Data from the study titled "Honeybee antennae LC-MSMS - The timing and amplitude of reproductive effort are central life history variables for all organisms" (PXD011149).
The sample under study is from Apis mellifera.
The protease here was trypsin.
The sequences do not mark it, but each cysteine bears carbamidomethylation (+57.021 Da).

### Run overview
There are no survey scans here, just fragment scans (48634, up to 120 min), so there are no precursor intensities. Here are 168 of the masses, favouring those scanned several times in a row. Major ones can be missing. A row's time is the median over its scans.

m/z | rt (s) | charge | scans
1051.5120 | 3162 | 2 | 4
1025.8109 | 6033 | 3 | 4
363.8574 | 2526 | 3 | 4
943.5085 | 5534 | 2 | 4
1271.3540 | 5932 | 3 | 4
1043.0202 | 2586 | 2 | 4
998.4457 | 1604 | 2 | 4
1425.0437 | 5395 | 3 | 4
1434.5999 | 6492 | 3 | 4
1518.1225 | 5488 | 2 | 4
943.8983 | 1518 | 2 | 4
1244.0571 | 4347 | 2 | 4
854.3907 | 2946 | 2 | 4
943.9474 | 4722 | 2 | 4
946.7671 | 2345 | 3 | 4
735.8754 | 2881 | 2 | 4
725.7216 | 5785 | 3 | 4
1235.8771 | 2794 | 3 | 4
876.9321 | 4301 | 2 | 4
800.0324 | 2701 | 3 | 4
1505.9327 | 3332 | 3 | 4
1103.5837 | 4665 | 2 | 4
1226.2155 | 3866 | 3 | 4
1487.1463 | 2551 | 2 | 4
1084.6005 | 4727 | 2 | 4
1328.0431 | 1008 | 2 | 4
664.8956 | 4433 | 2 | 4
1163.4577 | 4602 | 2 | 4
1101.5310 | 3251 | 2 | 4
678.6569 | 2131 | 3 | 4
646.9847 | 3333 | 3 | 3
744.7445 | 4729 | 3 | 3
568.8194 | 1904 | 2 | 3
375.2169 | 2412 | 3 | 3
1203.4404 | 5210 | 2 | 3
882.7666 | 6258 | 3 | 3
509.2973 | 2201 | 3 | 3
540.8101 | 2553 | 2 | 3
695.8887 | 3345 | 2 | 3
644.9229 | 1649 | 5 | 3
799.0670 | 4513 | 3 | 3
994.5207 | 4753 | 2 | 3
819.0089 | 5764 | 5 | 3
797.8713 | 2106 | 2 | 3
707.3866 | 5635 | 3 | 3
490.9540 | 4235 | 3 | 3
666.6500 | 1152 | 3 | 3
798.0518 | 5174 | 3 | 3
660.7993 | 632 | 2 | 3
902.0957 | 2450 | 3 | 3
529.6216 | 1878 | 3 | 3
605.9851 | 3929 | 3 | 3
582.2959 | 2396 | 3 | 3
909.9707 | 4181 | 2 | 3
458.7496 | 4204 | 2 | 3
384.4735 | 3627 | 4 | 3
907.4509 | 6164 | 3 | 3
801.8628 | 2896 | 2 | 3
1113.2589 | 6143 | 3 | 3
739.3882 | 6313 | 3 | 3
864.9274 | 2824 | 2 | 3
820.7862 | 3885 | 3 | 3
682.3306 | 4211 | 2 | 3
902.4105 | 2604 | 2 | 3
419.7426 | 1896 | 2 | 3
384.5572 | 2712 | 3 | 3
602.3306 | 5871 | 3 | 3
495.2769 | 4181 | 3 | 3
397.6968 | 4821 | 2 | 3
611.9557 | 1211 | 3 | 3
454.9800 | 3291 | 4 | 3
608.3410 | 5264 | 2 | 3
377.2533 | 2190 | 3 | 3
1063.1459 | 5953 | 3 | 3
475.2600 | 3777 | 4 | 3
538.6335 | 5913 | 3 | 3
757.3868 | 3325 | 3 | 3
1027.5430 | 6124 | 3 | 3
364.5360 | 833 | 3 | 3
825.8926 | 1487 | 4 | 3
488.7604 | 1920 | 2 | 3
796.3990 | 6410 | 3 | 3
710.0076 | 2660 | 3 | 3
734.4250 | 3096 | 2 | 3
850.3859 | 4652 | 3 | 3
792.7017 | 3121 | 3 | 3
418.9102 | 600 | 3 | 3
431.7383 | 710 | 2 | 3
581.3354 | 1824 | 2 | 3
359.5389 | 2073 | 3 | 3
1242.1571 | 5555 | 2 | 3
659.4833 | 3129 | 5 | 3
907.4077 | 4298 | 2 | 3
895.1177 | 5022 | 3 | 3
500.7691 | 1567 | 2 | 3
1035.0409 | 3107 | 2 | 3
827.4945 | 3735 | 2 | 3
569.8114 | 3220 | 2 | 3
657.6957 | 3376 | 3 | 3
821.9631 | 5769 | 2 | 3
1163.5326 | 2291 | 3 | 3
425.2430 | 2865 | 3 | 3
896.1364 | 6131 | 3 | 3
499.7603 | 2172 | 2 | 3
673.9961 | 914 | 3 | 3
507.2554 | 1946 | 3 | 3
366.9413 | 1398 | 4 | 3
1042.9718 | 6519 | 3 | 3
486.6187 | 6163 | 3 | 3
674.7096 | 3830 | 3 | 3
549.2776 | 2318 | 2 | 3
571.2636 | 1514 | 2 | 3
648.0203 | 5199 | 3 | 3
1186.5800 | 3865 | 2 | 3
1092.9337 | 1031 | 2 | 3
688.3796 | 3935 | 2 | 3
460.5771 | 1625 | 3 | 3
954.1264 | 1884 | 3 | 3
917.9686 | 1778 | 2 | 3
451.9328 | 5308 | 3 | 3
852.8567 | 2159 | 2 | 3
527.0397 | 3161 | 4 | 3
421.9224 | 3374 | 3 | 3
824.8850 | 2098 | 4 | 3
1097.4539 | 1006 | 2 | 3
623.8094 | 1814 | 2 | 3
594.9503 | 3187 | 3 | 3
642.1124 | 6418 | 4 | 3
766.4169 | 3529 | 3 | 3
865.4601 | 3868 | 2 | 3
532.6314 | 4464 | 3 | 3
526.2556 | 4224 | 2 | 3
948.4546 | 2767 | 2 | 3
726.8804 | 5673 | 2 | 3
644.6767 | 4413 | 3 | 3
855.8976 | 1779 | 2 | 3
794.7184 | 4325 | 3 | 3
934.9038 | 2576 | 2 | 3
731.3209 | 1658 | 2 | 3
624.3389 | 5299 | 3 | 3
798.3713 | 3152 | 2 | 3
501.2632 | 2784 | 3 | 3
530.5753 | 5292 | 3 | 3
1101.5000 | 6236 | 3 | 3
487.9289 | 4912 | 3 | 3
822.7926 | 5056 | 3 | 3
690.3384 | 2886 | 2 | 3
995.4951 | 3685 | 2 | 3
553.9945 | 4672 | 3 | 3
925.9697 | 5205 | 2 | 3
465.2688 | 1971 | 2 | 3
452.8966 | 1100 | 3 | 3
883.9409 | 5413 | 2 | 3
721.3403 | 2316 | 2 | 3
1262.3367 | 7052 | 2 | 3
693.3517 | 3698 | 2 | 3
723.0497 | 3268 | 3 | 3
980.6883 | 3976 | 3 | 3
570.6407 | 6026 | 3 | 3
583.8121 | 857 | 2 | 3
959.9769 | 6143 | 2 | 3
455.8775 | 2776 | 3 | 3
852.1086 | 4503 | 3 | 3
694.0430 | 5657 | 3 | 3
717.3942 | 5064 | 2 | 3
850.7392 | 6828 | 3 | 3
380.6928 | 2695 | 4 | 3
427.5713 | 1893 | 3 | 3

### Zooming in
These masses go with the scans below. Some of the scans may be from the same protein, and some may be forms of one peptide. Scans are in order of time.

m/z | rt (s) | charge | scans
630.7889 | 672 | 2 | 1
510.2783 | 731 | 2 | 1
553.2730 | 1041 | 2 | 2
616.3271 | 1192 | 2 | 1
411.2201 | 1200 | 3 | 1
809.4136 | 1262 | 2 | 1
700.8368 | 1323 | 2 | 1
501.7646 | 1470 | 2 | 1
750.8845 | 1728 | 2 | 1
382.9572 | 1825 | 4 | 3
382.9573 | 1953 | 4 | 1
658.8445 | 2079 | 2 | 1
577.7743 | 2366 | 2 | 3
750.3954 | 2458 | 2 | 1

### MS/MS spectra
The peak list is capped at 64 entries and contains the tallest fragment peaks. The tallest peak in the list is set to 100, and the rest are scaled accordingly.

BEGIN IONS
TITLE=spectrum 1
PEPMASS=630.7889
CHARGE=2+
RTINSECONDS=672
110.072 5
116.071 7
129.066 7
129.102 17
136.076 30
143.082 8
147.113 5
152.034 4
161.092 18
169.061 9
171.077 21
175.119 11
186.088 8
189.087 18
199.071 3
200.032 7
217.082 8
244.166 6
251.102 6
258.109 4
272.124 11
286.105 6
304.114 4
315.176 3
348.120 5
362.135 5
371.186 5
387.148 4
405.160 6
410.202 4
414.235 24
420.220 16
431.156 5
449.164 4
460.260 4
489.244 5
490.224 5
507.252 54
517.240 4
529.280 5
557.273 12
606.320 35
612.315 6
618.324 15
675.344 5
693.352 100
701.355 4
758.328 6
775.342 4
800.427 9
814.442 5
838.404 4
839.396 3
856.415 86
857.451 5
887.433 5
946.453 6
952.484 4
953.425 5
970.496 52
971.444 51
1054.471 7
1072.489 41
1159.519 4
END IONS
Candidate: TSTDYSVSGTSR
Chance of being right: 99%
Protein: Lamin-C isoform X1 (LOC413222, A0A7M7IPV2)
Fragment annotation: immonium Y = 136.076, a2 = 161.092, b2-H2O = 171.077, y1 = 175.119, b2 = 189.087, int(TD-H2O) = 199.071, int(TD) = 217.082, int(YS) = 251.102, b3-H2O = 272.124, int(STD-H2O) = 286.105, int(STD) = 304.114, b4-H2O = 387.148, b4 = 405.160, y4 = 420.220, y5-H2O = 489.244, y5-NH3 = 490.224, y5 = 507.252, y6 = 606.320, y7-H2O = 675.344, y7 = 693.352, y8-H2O = 838.404, y8-NH3 = 839.396, y8 = 856.415, y9-H2O = 953.425, y9 = 971.444, y10-H2O = 1054.471, y10 = 1072.489, y11 = 1159.519

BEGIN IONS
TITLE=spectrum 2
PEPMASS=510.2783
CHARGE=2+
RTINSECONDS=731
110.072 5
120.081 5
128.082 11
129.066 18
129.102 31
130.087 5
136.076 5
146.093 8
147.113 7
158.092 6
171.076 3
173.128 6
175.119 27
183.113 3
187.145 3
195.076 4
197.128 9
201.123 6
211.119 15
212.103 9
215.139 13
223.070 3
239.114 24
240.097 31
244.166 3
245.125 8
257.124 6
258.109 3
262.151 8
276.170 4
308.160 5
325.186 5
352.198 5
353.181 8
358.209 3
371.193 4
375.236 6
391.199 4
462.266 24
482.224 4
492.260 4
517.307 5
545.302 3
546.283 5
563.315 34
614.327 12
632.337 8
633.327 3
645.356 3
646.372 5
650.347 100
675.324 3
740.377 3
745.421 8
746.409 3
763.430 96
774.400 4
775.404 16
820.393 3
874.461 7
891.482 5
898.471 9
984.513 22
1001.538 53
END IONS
Candidate: QQLSTSLSR
Chance of being right: 99%
Protein: Lamin-C isoform X1 (LOC413222, A0A7M7IPV2)
Fragment annotation: y1-NH3 = 158.092, int(LS-CO) = 173.128, y1 = 175.119, int(LS-H2O) = 183.113, int(LS) = 201.123, b2-H2O = 239.114, b2-NH3 = 240.097, y2-NH3 = 245.125, b2 = 257.124, y2 = 262.151, b3-H2O = 352.198, b3-NH3 = 353.181, y3-NH3 = 358.209, y3 = 375.236, y4 = 462.266, y5-H2O = 545.302, y5-NH3 = 546.283, y5 = 563.315, y6-H2O = 632.337, y6 = 650.347, y7-H2O = 745.421, y7-NH3 = 746.409, y7 = 763.430, y8-NH3 = 874.461, y8 = 891.482

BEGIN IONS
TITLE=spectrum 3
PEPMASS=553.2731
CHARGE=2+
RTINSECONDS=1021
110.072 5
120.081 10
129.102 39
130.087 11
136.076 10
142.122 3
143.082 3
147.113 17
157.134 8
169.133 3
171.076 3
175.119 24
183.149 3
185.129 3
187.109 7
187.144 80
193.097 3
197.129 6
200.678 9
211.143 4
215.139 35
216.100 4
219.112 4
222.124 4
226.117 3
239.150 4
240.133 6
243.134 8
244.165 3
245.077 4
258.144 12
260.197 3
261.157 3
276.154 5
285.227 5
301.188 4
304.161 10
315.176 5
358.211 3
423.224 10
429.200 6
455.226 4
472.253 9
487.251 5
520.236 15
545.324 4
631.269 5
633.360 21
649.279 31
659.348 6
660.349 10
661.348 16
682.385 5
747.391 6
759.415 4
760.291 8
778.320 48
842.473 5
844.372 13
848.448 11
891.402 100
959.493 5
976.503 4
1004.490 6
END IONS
Candidate: TLLEESEER
Chance of being right: 99%
Protein: Lamin-C isoform X1 (LOC413222, A0A7M7IPV2)
Fragment annotation: y1 = 175.119, a2 = 187.144, b2-H2O = 197.129, b2 = 215.139, int(LE) = 243.134, y2 = 304.161, y4 = 520.236, y5-H2O = 631.269, y5 = 649.279, y6 = 778.320, y7 = 891.402, y8 = 1004.490
Another precursor seems to contribute: KQTNPLFEK [z=2] - y1 = 147.113, y2 = 276.154, b3 = 358.211, y3 = 423.224, b4 = 472.253, y5 = 633.360, b6 = 682.385, y7 = 848.448, y8 = 976.503

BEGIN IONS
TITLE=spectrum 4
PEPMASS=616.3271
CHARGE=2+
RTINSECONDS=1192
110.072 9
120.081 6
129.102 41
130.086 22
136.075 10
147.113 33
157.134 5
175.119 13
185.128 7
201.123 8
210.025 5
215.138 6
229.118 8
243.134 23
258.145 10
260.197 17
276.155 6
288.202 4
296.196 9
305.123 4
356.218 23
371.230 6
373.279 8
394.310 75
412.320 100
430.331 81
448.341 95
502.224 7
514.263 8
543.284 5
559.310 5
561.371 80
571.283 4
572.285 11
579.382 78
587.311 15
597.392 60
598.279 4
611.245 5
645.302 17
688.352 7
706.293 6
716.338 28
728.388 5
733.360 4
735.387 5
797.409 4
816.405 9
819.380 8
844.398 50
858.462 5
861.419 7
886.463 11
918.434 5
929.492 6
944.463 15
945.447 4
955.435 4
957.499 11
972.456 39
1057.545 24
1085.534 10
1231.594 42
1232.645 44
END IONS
Candidate: IRDEMAQQLK
Chance of being right: 99%
Protein: Lamin-C isoform X1 (LOC413222, A0A7M7IPV2)
Fragment annotation: y1-H2O = 129.102, y1-NH3 = 130.086, y1 = 147.113, y2 = 260.197, y3-NH3 = 371.230, b4 = 514.263, b5 = 645.302, b6 = 716.338, a7 = 816.405, b7 = 844.398, a8 = 944.463, b8-NH3 = 955.435, b8 = 972.456, a9 = 1057.545, b9 = 1085.534
Another precursor seems to contribute: DRETIISAAEK [z=2] - y2 = 276.155, b4 = 502.224, b6 = 728.388, b8 = 886.463, b9 = 957.499

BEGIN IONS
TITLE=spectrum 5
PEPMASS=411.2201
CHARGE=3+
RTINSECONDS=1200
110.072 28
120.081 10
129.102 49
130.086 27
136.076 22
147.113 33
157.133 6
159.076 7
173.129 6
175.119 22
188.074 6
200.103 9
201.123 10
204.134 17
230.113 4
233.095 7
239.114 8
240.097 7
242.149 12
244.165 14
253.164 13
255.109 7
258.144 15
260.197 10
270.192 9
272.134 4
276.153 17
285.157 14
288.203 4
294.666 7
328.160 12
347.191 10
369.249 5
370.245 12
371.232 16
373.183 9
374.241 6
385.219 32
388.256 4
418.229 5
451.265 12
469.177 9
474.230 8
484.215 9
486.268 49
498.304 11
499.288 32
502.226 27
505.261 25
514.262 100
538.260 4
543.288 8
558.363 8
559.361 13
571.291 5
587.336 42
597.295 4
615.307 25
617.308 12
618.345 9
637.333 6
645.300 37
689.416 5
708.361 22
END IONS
The same neutral mass as scan 4, in a different charge state and at about the same time. Shared peaks include scan 4's b4, b5, y1 and y2.
Candidate: IRDEMAQQLK
Chance of being right: 99%
Protein: Lamin-C isoform X1 (LOC413222, A0A7M7IPV2)
Fragment annotation: y1-H2O = 129.102, y1-NH3 = 130.086, y1 = 147.113, b2-NH3 = 253.164, y2 = 260.197, b2 = 270.192, int(AQQ) = 328.160, y3-H2O = 370.245, y3-NH3 = 371.232, b3 = 385.219, y3 = 388.256, a4 = 486.268, y4-H2O = 498.304, y4-NH3 = 499.288, b4 = 514.262, a5 = 617.308, b5 = 645.300

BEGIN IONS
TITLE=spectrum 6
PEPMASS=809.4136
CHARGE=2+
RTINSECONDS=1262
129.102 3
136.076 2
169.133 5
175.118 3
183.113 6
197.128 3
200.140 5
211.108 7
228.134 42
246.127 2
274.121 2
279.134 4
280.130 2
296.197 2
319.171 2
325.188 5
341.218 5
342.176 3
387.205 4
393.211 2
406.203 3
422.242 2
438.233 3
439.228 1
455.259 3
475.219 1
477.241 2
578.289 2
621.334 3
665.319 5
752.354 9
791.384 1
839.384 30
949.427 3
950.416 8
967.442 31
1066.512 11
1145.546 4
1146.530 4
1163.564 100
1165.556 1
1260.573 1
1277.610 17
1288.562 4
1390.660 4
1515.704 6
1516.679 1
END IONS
Candidate: LNINPVQSSSTASSGR
Chance of being right: 99%
Protein: Lamin-C isoform X1 (LOC413222, A0A7M7IPV2)
Fragment annotation: int(PV-CO) = 169.133, y1 = 175.118, int(PV) = 197.128, a2 = 200.140, b2-NH3 = 211.108, b2 = 228.134, y3 = 319.171, int(INP) = 325.188, b3 = 341.218, int(NIN) = 342.176, y4 = 406.203, b4-NH3 = 438.233, int(NINP) = 439.228, b4 = 455.259, y10-H2O++ = 475.219, y5 = 477.241, y6 = 578.289, y7 = 665.319, y8 = 752.354, y9 = 839.384, y10-H2O = 949.427, y10-NH3 = 950.416, y10 = 967.442, y11 = 1066.512, y12-H2O = 1145.546, y12-NH3 = 1146.530, y12 = 1163.564, y13-NH3 = 1260.573, y13 = 1277.610

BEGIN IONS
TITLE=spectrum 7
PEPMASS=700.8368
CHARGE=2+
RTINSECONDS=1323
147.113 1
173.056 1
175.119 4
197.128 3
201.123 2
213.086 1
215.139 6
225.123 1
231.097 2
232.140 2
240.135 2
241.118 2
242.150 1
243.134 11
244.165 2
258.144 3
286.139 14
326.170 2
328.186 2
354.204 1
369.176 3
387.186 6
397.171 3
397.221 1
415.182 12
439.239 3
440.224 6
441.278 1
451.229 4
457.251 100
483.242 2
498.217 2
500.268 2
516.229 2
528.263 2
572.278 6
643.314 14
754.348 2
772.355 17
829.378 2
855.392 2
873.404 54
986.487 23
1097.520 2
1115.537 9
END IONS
Candidate: GDIEITEADPQGR
Chance of being right: 99%
Protein: Lamin-C isoform X1 (LOC413222, A0A7M7IPV2)
Fragment annotation: b2 = 173.056, y1 = 175.119, int(IT-H2O) = 197.128, int(DP) = 213.086, int(IT) = 215.139, int(IE-H2O) = 225.123, int(TE) = 231.097, y2 = 232.140, int(IE) = 243.134, a3 = 258.144, b3 = 286.139, a4 = 387.186, b4-H2O = 397.171, b4 = 415.182, y4-H2O = 439.239, y4-NH3 = 440.224, y4 = 457.251, a5 = 500.268, b5 = 528.263, y5 = 572.278, y6 = 643.314, y7-H2O = 754.348, y7 = 772.355, y8-H2O = 855.392, y8 = 873.404, y9 = 986.487, y10-H2O = 1097.520, y10 = 1115.537

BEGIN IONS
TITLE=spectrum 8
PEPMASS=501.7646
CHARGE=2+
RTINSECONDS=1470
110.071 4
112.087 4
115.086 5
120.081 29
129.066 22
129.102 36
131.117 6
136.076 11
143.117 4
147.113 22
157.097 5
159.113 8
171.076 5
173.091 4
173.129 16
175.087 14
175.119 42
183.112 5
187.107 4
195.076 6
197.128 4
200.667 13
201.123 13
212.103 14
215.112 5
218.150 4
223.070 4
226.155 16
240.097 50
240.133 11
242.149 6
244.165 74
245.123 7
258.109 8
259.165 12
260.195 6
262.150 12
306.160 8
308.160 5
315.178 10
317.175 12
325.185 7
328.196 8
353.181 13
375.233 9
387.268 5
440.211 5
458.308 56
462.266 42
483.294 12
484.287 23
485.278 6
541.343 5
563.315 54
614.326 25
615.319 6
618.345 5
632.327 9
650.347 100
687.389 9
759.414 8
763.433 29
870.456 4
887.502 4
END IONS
Compared with scan 2, the neutral mass is about 17.03 Da lighter. Recurring here: that scan's y1, y2, y3, y4, y5, y6 and y7. Shifted by that mass: that scan's b2 to 240.097.
Candidate: [Gln->pyro-Glu]-QQLSTSLSR
Chance of being right: 99%
Protein: Lamin-C isoform X1 (LOC413222, A0A7M7IPV2)
Fragment annotation: immonium R-NH3 = 112.087, int(LS-CO) = 173.129, y1 = 175.119, int(LS-H2O) = 183.112, int(LS) = 201.123, a2 = 212.103, b2-NH3 = 223.070, b2 = 240.097, int(QL) = 242.149, y2-NH3 = 245.123, y2 = 262.150, a3 = 325.185, b3 = 353.181, y3 = 375.233, b4 = 440.211, y4 = 462.266, y5 = 563.315, y6 = 650.347, y7 = 763.433

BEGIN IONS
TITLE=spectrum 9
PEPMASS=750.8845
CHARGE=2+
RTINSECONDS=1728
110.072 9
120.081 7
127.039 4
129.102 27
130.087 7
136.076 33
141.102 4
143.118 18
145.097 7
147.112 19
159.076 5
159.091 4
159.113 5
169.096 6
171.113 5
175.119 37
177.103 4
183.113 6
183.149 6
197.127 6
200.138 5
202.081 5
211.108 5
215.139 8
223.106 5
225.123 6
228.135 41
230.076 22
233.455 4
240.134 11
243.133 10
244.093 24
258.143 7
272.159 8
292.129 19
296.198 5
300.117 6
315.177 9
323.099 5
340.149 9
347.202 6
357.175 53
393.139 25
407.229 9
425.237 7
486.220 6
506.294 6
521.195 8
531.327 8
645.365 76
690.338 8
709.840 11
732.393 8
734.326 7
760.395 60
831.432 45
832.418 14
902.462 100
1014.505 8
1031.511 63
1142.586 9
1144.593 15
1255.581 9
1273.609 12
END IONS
Candidate: INELEAAN[Deamidated]NALTAR
Chance of being right: 98%
Protein: Lamin-C isoform X1 (LOC413222, A0A7M7IPV2)
Fragment annotation: y1 = 175.119, int(LT-H2O) = 197.127, a2 = 200.138, int(N[Deamidated]N-CO) = 202.081, b2-NH3 = 211.108, int(LT) = 215.139, int(EL-H2O) = 225.123, b2 = 228.135, int(N[Deamidated]N) = 230.076, int(EL) = 243.133, int(NE) = 244.093, b3-NH3 = 340.149, y3 = 347.202, b3 = 357.175, int(NELE) = 486.220, y5 = 531.327, y6 = 645.365, y7 = 760.395, y8 = 831.432, y9 = 902.462, y10 = 1031.511, y11 = 1144.593

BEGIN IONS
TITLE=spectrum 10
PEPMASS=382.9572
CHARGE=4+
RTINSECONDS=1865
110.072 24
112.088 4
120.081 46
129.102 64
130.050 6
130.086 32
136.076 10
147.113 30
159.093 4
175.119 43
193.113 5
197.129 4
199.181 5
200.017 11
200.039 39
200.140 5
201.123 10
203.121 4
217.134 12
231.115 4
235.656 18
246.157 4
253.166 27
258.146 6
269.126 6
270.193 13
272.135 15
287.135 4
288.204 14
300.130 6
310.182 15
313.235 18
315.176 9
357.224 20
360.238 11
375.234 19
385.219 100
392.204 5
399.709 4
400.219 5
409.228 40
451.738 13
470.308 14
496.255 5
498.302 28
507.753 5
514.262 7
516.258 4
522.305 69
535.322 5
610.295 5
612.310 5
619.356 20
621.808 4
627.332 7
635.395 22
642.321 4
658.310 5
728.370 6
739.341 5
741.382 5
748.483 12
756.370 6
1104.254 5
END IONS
Candidate: IRDLENLRENEK
Chance of being right: 99%
Protein: Lamin-C isoform X1 (LOC413222, A0A7M7IPV2)
Fragment annotation: immonium R-NH3 = 112.088, y1-H2O = 129.102, y1-NH3 = 130.086, y1 = 147.113, b3++ = 193.113, b2-NH3 = 253.166, y2-H2O = 258.146, b2 = 270.193, a3 = 357.224, b3 = 385.219, y7++ = 451.738, a4 = 470.308, b4 = 498.302, int(RDLE) = 514.262, y8++ = 516.258, b10++ = 627.332, y5-NH3 = 658.310, b6 = 741.382

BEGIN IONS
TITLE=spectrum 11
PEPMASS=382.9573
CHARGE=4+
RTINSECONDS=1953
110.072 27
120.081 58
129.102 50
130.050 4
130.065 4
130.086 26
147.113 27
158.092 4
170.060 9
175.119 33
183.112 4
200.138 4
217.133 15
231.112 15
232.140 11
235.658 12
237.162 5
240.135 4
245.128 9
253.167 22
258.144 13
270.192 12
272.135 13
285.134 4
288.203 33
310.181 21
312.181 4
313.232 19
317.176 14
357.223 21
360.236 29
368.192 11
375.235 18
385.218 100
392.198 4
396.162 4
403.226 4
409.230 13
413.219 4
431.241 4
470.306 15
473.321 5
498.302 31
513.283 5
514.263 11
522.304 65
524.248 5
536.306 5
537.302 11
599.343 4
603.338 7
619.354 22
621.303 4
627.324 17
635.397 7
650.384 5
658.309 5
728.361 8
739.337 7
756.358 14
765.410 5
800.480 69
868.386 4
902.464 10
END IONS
The same precursor as scan 10. The peaks in common include scan 10's b2, b3, b4, b10++ and y1.
Candidate: IRDLENLRENEK
Chance of being right: 99%
Protein: Lamin-C isoform X1 (LOC413222, A0A7M7IPV2)
Fragment annotation: y1-H2O = 129.102, y1-NH3 = 130.086, y1 = 147.113, b2-NH3 = 253.167, y2-H2O = 258.144, b2 = 270.192, a3 = 357.223, b3-NH3 = 368.192, b3 = 385.218, a4 = 470.306, b4 = 498.302, int(RDLE) = 514.263, y10-H2O++ = 621.303, b10++ = 627.324, y5-NH3 = 658.309, y7 = 902.464

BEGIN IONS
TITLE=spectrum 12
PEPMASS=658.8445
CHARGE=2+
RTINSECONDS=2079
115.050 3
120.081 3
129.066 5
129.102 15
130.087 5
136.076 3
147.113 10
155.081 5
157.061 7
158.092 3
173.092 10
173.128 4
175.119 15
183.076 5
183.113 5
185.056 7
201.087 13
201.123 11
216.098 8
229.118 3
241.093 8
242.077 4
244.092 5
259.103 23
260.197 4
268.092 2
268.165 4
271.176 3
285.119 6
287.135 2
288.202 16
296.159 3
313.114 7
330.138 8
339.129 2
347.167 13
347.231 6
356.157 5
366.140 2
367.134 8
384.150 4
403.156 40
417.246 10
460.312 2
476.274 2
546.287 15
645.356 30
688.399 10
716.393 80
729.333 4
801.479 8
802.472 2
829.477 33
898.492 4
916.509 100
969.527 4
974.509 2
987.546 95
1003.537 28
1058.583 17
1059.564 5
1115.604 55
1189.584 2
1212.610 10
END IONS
Candidate: NSGAASLAVEELR
Chance of being right: 99%
Protein: Lamin-C isoform X1 (LOC413222, A0A7M7IPV2)
Fragment annotation: int(GA) = 129.066, y1-NH3 = 158.092, int(SL-CO) = 173.128, y1 = 175.119, int(SL-H2O) = 183.113, b2-NH3 = 185.056, int(SL) = 201.123, int(SGA) = 216.098, int(VE) = 229.118, b3-H2O = 241.093, b3-NH3 = 242.077, b3 = 259.103, y2-NH3 = 271.176, int(SGAA) = 287.135, y2 = 288.202, b4-NH3 = 313.114, b4 = 330.138, b5-NH3 = 384.150, y3 = 417.246, y4 = 546.287, y5 = 645.356, y6 = 716.393, y7 = 829.477, y8-H2O = 898.492, y8 = 916.509, y9-H2O = 969.527, y9 = 987.546, y10 = 1058.583, y11 = 1115.604

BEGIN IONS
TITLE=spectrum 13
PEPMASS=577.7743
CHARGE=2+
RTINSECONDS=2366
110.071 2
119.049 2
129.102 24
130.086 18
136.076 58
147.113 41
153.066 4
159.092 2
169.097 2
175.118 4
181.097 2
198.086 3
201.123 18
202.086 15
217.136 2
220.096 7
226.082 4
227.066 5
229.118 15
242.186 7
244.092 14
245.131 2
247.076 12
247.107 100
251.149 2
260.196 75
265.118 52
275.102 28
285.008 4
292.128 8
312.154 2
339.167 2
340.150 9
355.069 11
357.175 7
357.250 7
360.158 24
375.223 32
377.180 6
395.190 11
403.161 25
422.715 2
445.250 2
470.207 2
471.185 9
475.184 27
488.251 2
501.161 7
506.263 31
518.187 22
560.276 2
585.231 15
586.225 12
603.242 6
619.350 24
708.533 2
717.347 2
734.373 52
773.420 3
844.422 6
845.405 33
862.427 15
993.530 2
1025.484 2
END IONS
Candidate: EYQDLMDIK
Chance of being right: 99%
Protein: Lamin-C isoform X1 (LOC413222, A0A7M7IPV2)
Fragment annotation: y1-H2O = 129.102, y1-NH3 = 130.086, immonium Y = 136.076, y1 = 147.113, int(DL-CO) = 201.123, int(LM-CO) = 217.136, int(DL) = 229.118, y2-H2O = 242.186, int(QD) = 244.092, int(LM) = 245.131, int(MD) = 247.076, y2 = 260.196, a2 = 265.118, b2-H2O = 275.102, int(YQ) = 292.128, int(QDL) = 357.175, int(DLM) = 360.158, y3 = 375.223, b3-H2O = 403.161, y7-H2O++ = 422.715, int(DLMD) = 475.184, y4-H2O = 488.251, y4 = 506.263, b4-H2O = 518.187, y5 = 619.350, y6-NH3 = 717.347, y6 = 734.373, y7-H2O = 844.422, y7-NH3 = 845.405, y7 = 862.427

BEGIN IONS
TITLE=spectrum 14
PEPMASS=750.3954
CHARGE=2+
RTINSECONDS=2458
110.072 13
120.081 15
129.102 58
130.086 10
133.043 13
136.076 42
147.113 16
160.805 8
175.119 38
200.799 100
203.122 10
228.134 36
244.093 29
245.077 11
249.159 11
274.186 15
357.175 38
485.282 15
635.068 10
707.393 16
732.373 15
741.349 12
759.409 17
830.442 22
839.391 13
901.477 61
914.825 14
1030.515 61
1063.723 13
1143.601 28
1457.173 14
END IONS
Relative to scan 9, this peptide measures about 0.98 Da lighter. The peaks in common include that scan's b2, b3 and y1. Moved by the same mass: scan 9's y7 to 759.409, y8 to 830.442, y9 to 901.477, y10 to 1030.515, y11 to 1143.601.
Candidate: INELEAANNALTAR
Chance of being right: 99%
Protein: Lamin-C isoform X1 (LOC413222, A0A7M7IPV2)
Fragment annotation: y1 = 175.119, b2 = 228.134, b3 = 357.175, y7 = 759.409, y8 = 830.442, y9 = 901.477, y10 = 1030.515, y11 = 1143.601

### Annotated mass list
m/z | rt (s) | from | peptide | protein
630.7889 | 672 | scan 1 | TSTDYSVSGTSR | Lamin-C isoform X1 (A0A7M7IPV2)
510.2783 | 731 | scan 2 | QQLSTSLSR | Lamin-C isoform X1 (A0A7M7IPV2)
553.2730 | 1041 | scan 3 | TLLEESEER | Lamin-C isoform X1 (A0A7M7IPV2)
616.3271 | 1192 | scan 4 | IRDEMAQQLK | Lamin-C isoform X1 (A0A7M7IPV2)
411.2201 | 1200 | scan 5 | IRDEMAQQLK | Lamin-C isoform X1 (A0A7M7IPV2)
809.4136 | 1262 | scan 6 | LNINPVQSSSTASSGR | Lamin-C isoform X1 (A0A7M7IPV2)
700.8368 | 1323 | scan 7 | GDIEITEADPQGR | Lamin-C isoform X1 (A0A7M7IPV2)
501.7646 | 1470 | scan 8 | [Gln->pyro-Glu]-QQLSTSLSR | Lamin-C isoform X1 (A0A7M7IPV2)
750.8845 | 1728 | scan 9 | INELEAAN[Deamidated]NALTAR | Lamin-C isoform X1 (A0A7M7IPV2)
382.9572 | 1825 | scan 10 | IRDLENLRENEK | Lamin-C isoform X1 (A0A7M7IPV2)
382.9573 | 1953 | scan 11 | IRDLENLRENEK | Lamin-C isoform X1 (A0A7M7IPV2)
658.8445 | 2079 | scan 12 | NSGAASLAVEELR | Lamin-C isoform X1 (A0A7M7IPV2)
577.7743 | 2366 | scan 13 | EYQDLMDIK | Lamin-C isoform X1 (A0A7M7IPV2)
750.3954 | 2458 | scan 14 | INELEAANNALTAR | Lamin-C isoform X1 (A0A7M7IPV2)

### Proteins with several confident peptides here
- Scans 1, 2, 3, 4, 5, 6, 7, 8, 9, 10, 11, 12, 13 and 14: 10 peptides of Lamin-C isoform X1 (LOC413222, A0A7M7IPV2). These scans cover residues 295-307, 320-345, 362-380, 401-416, 433-466 and 560-568 of its 633 residues.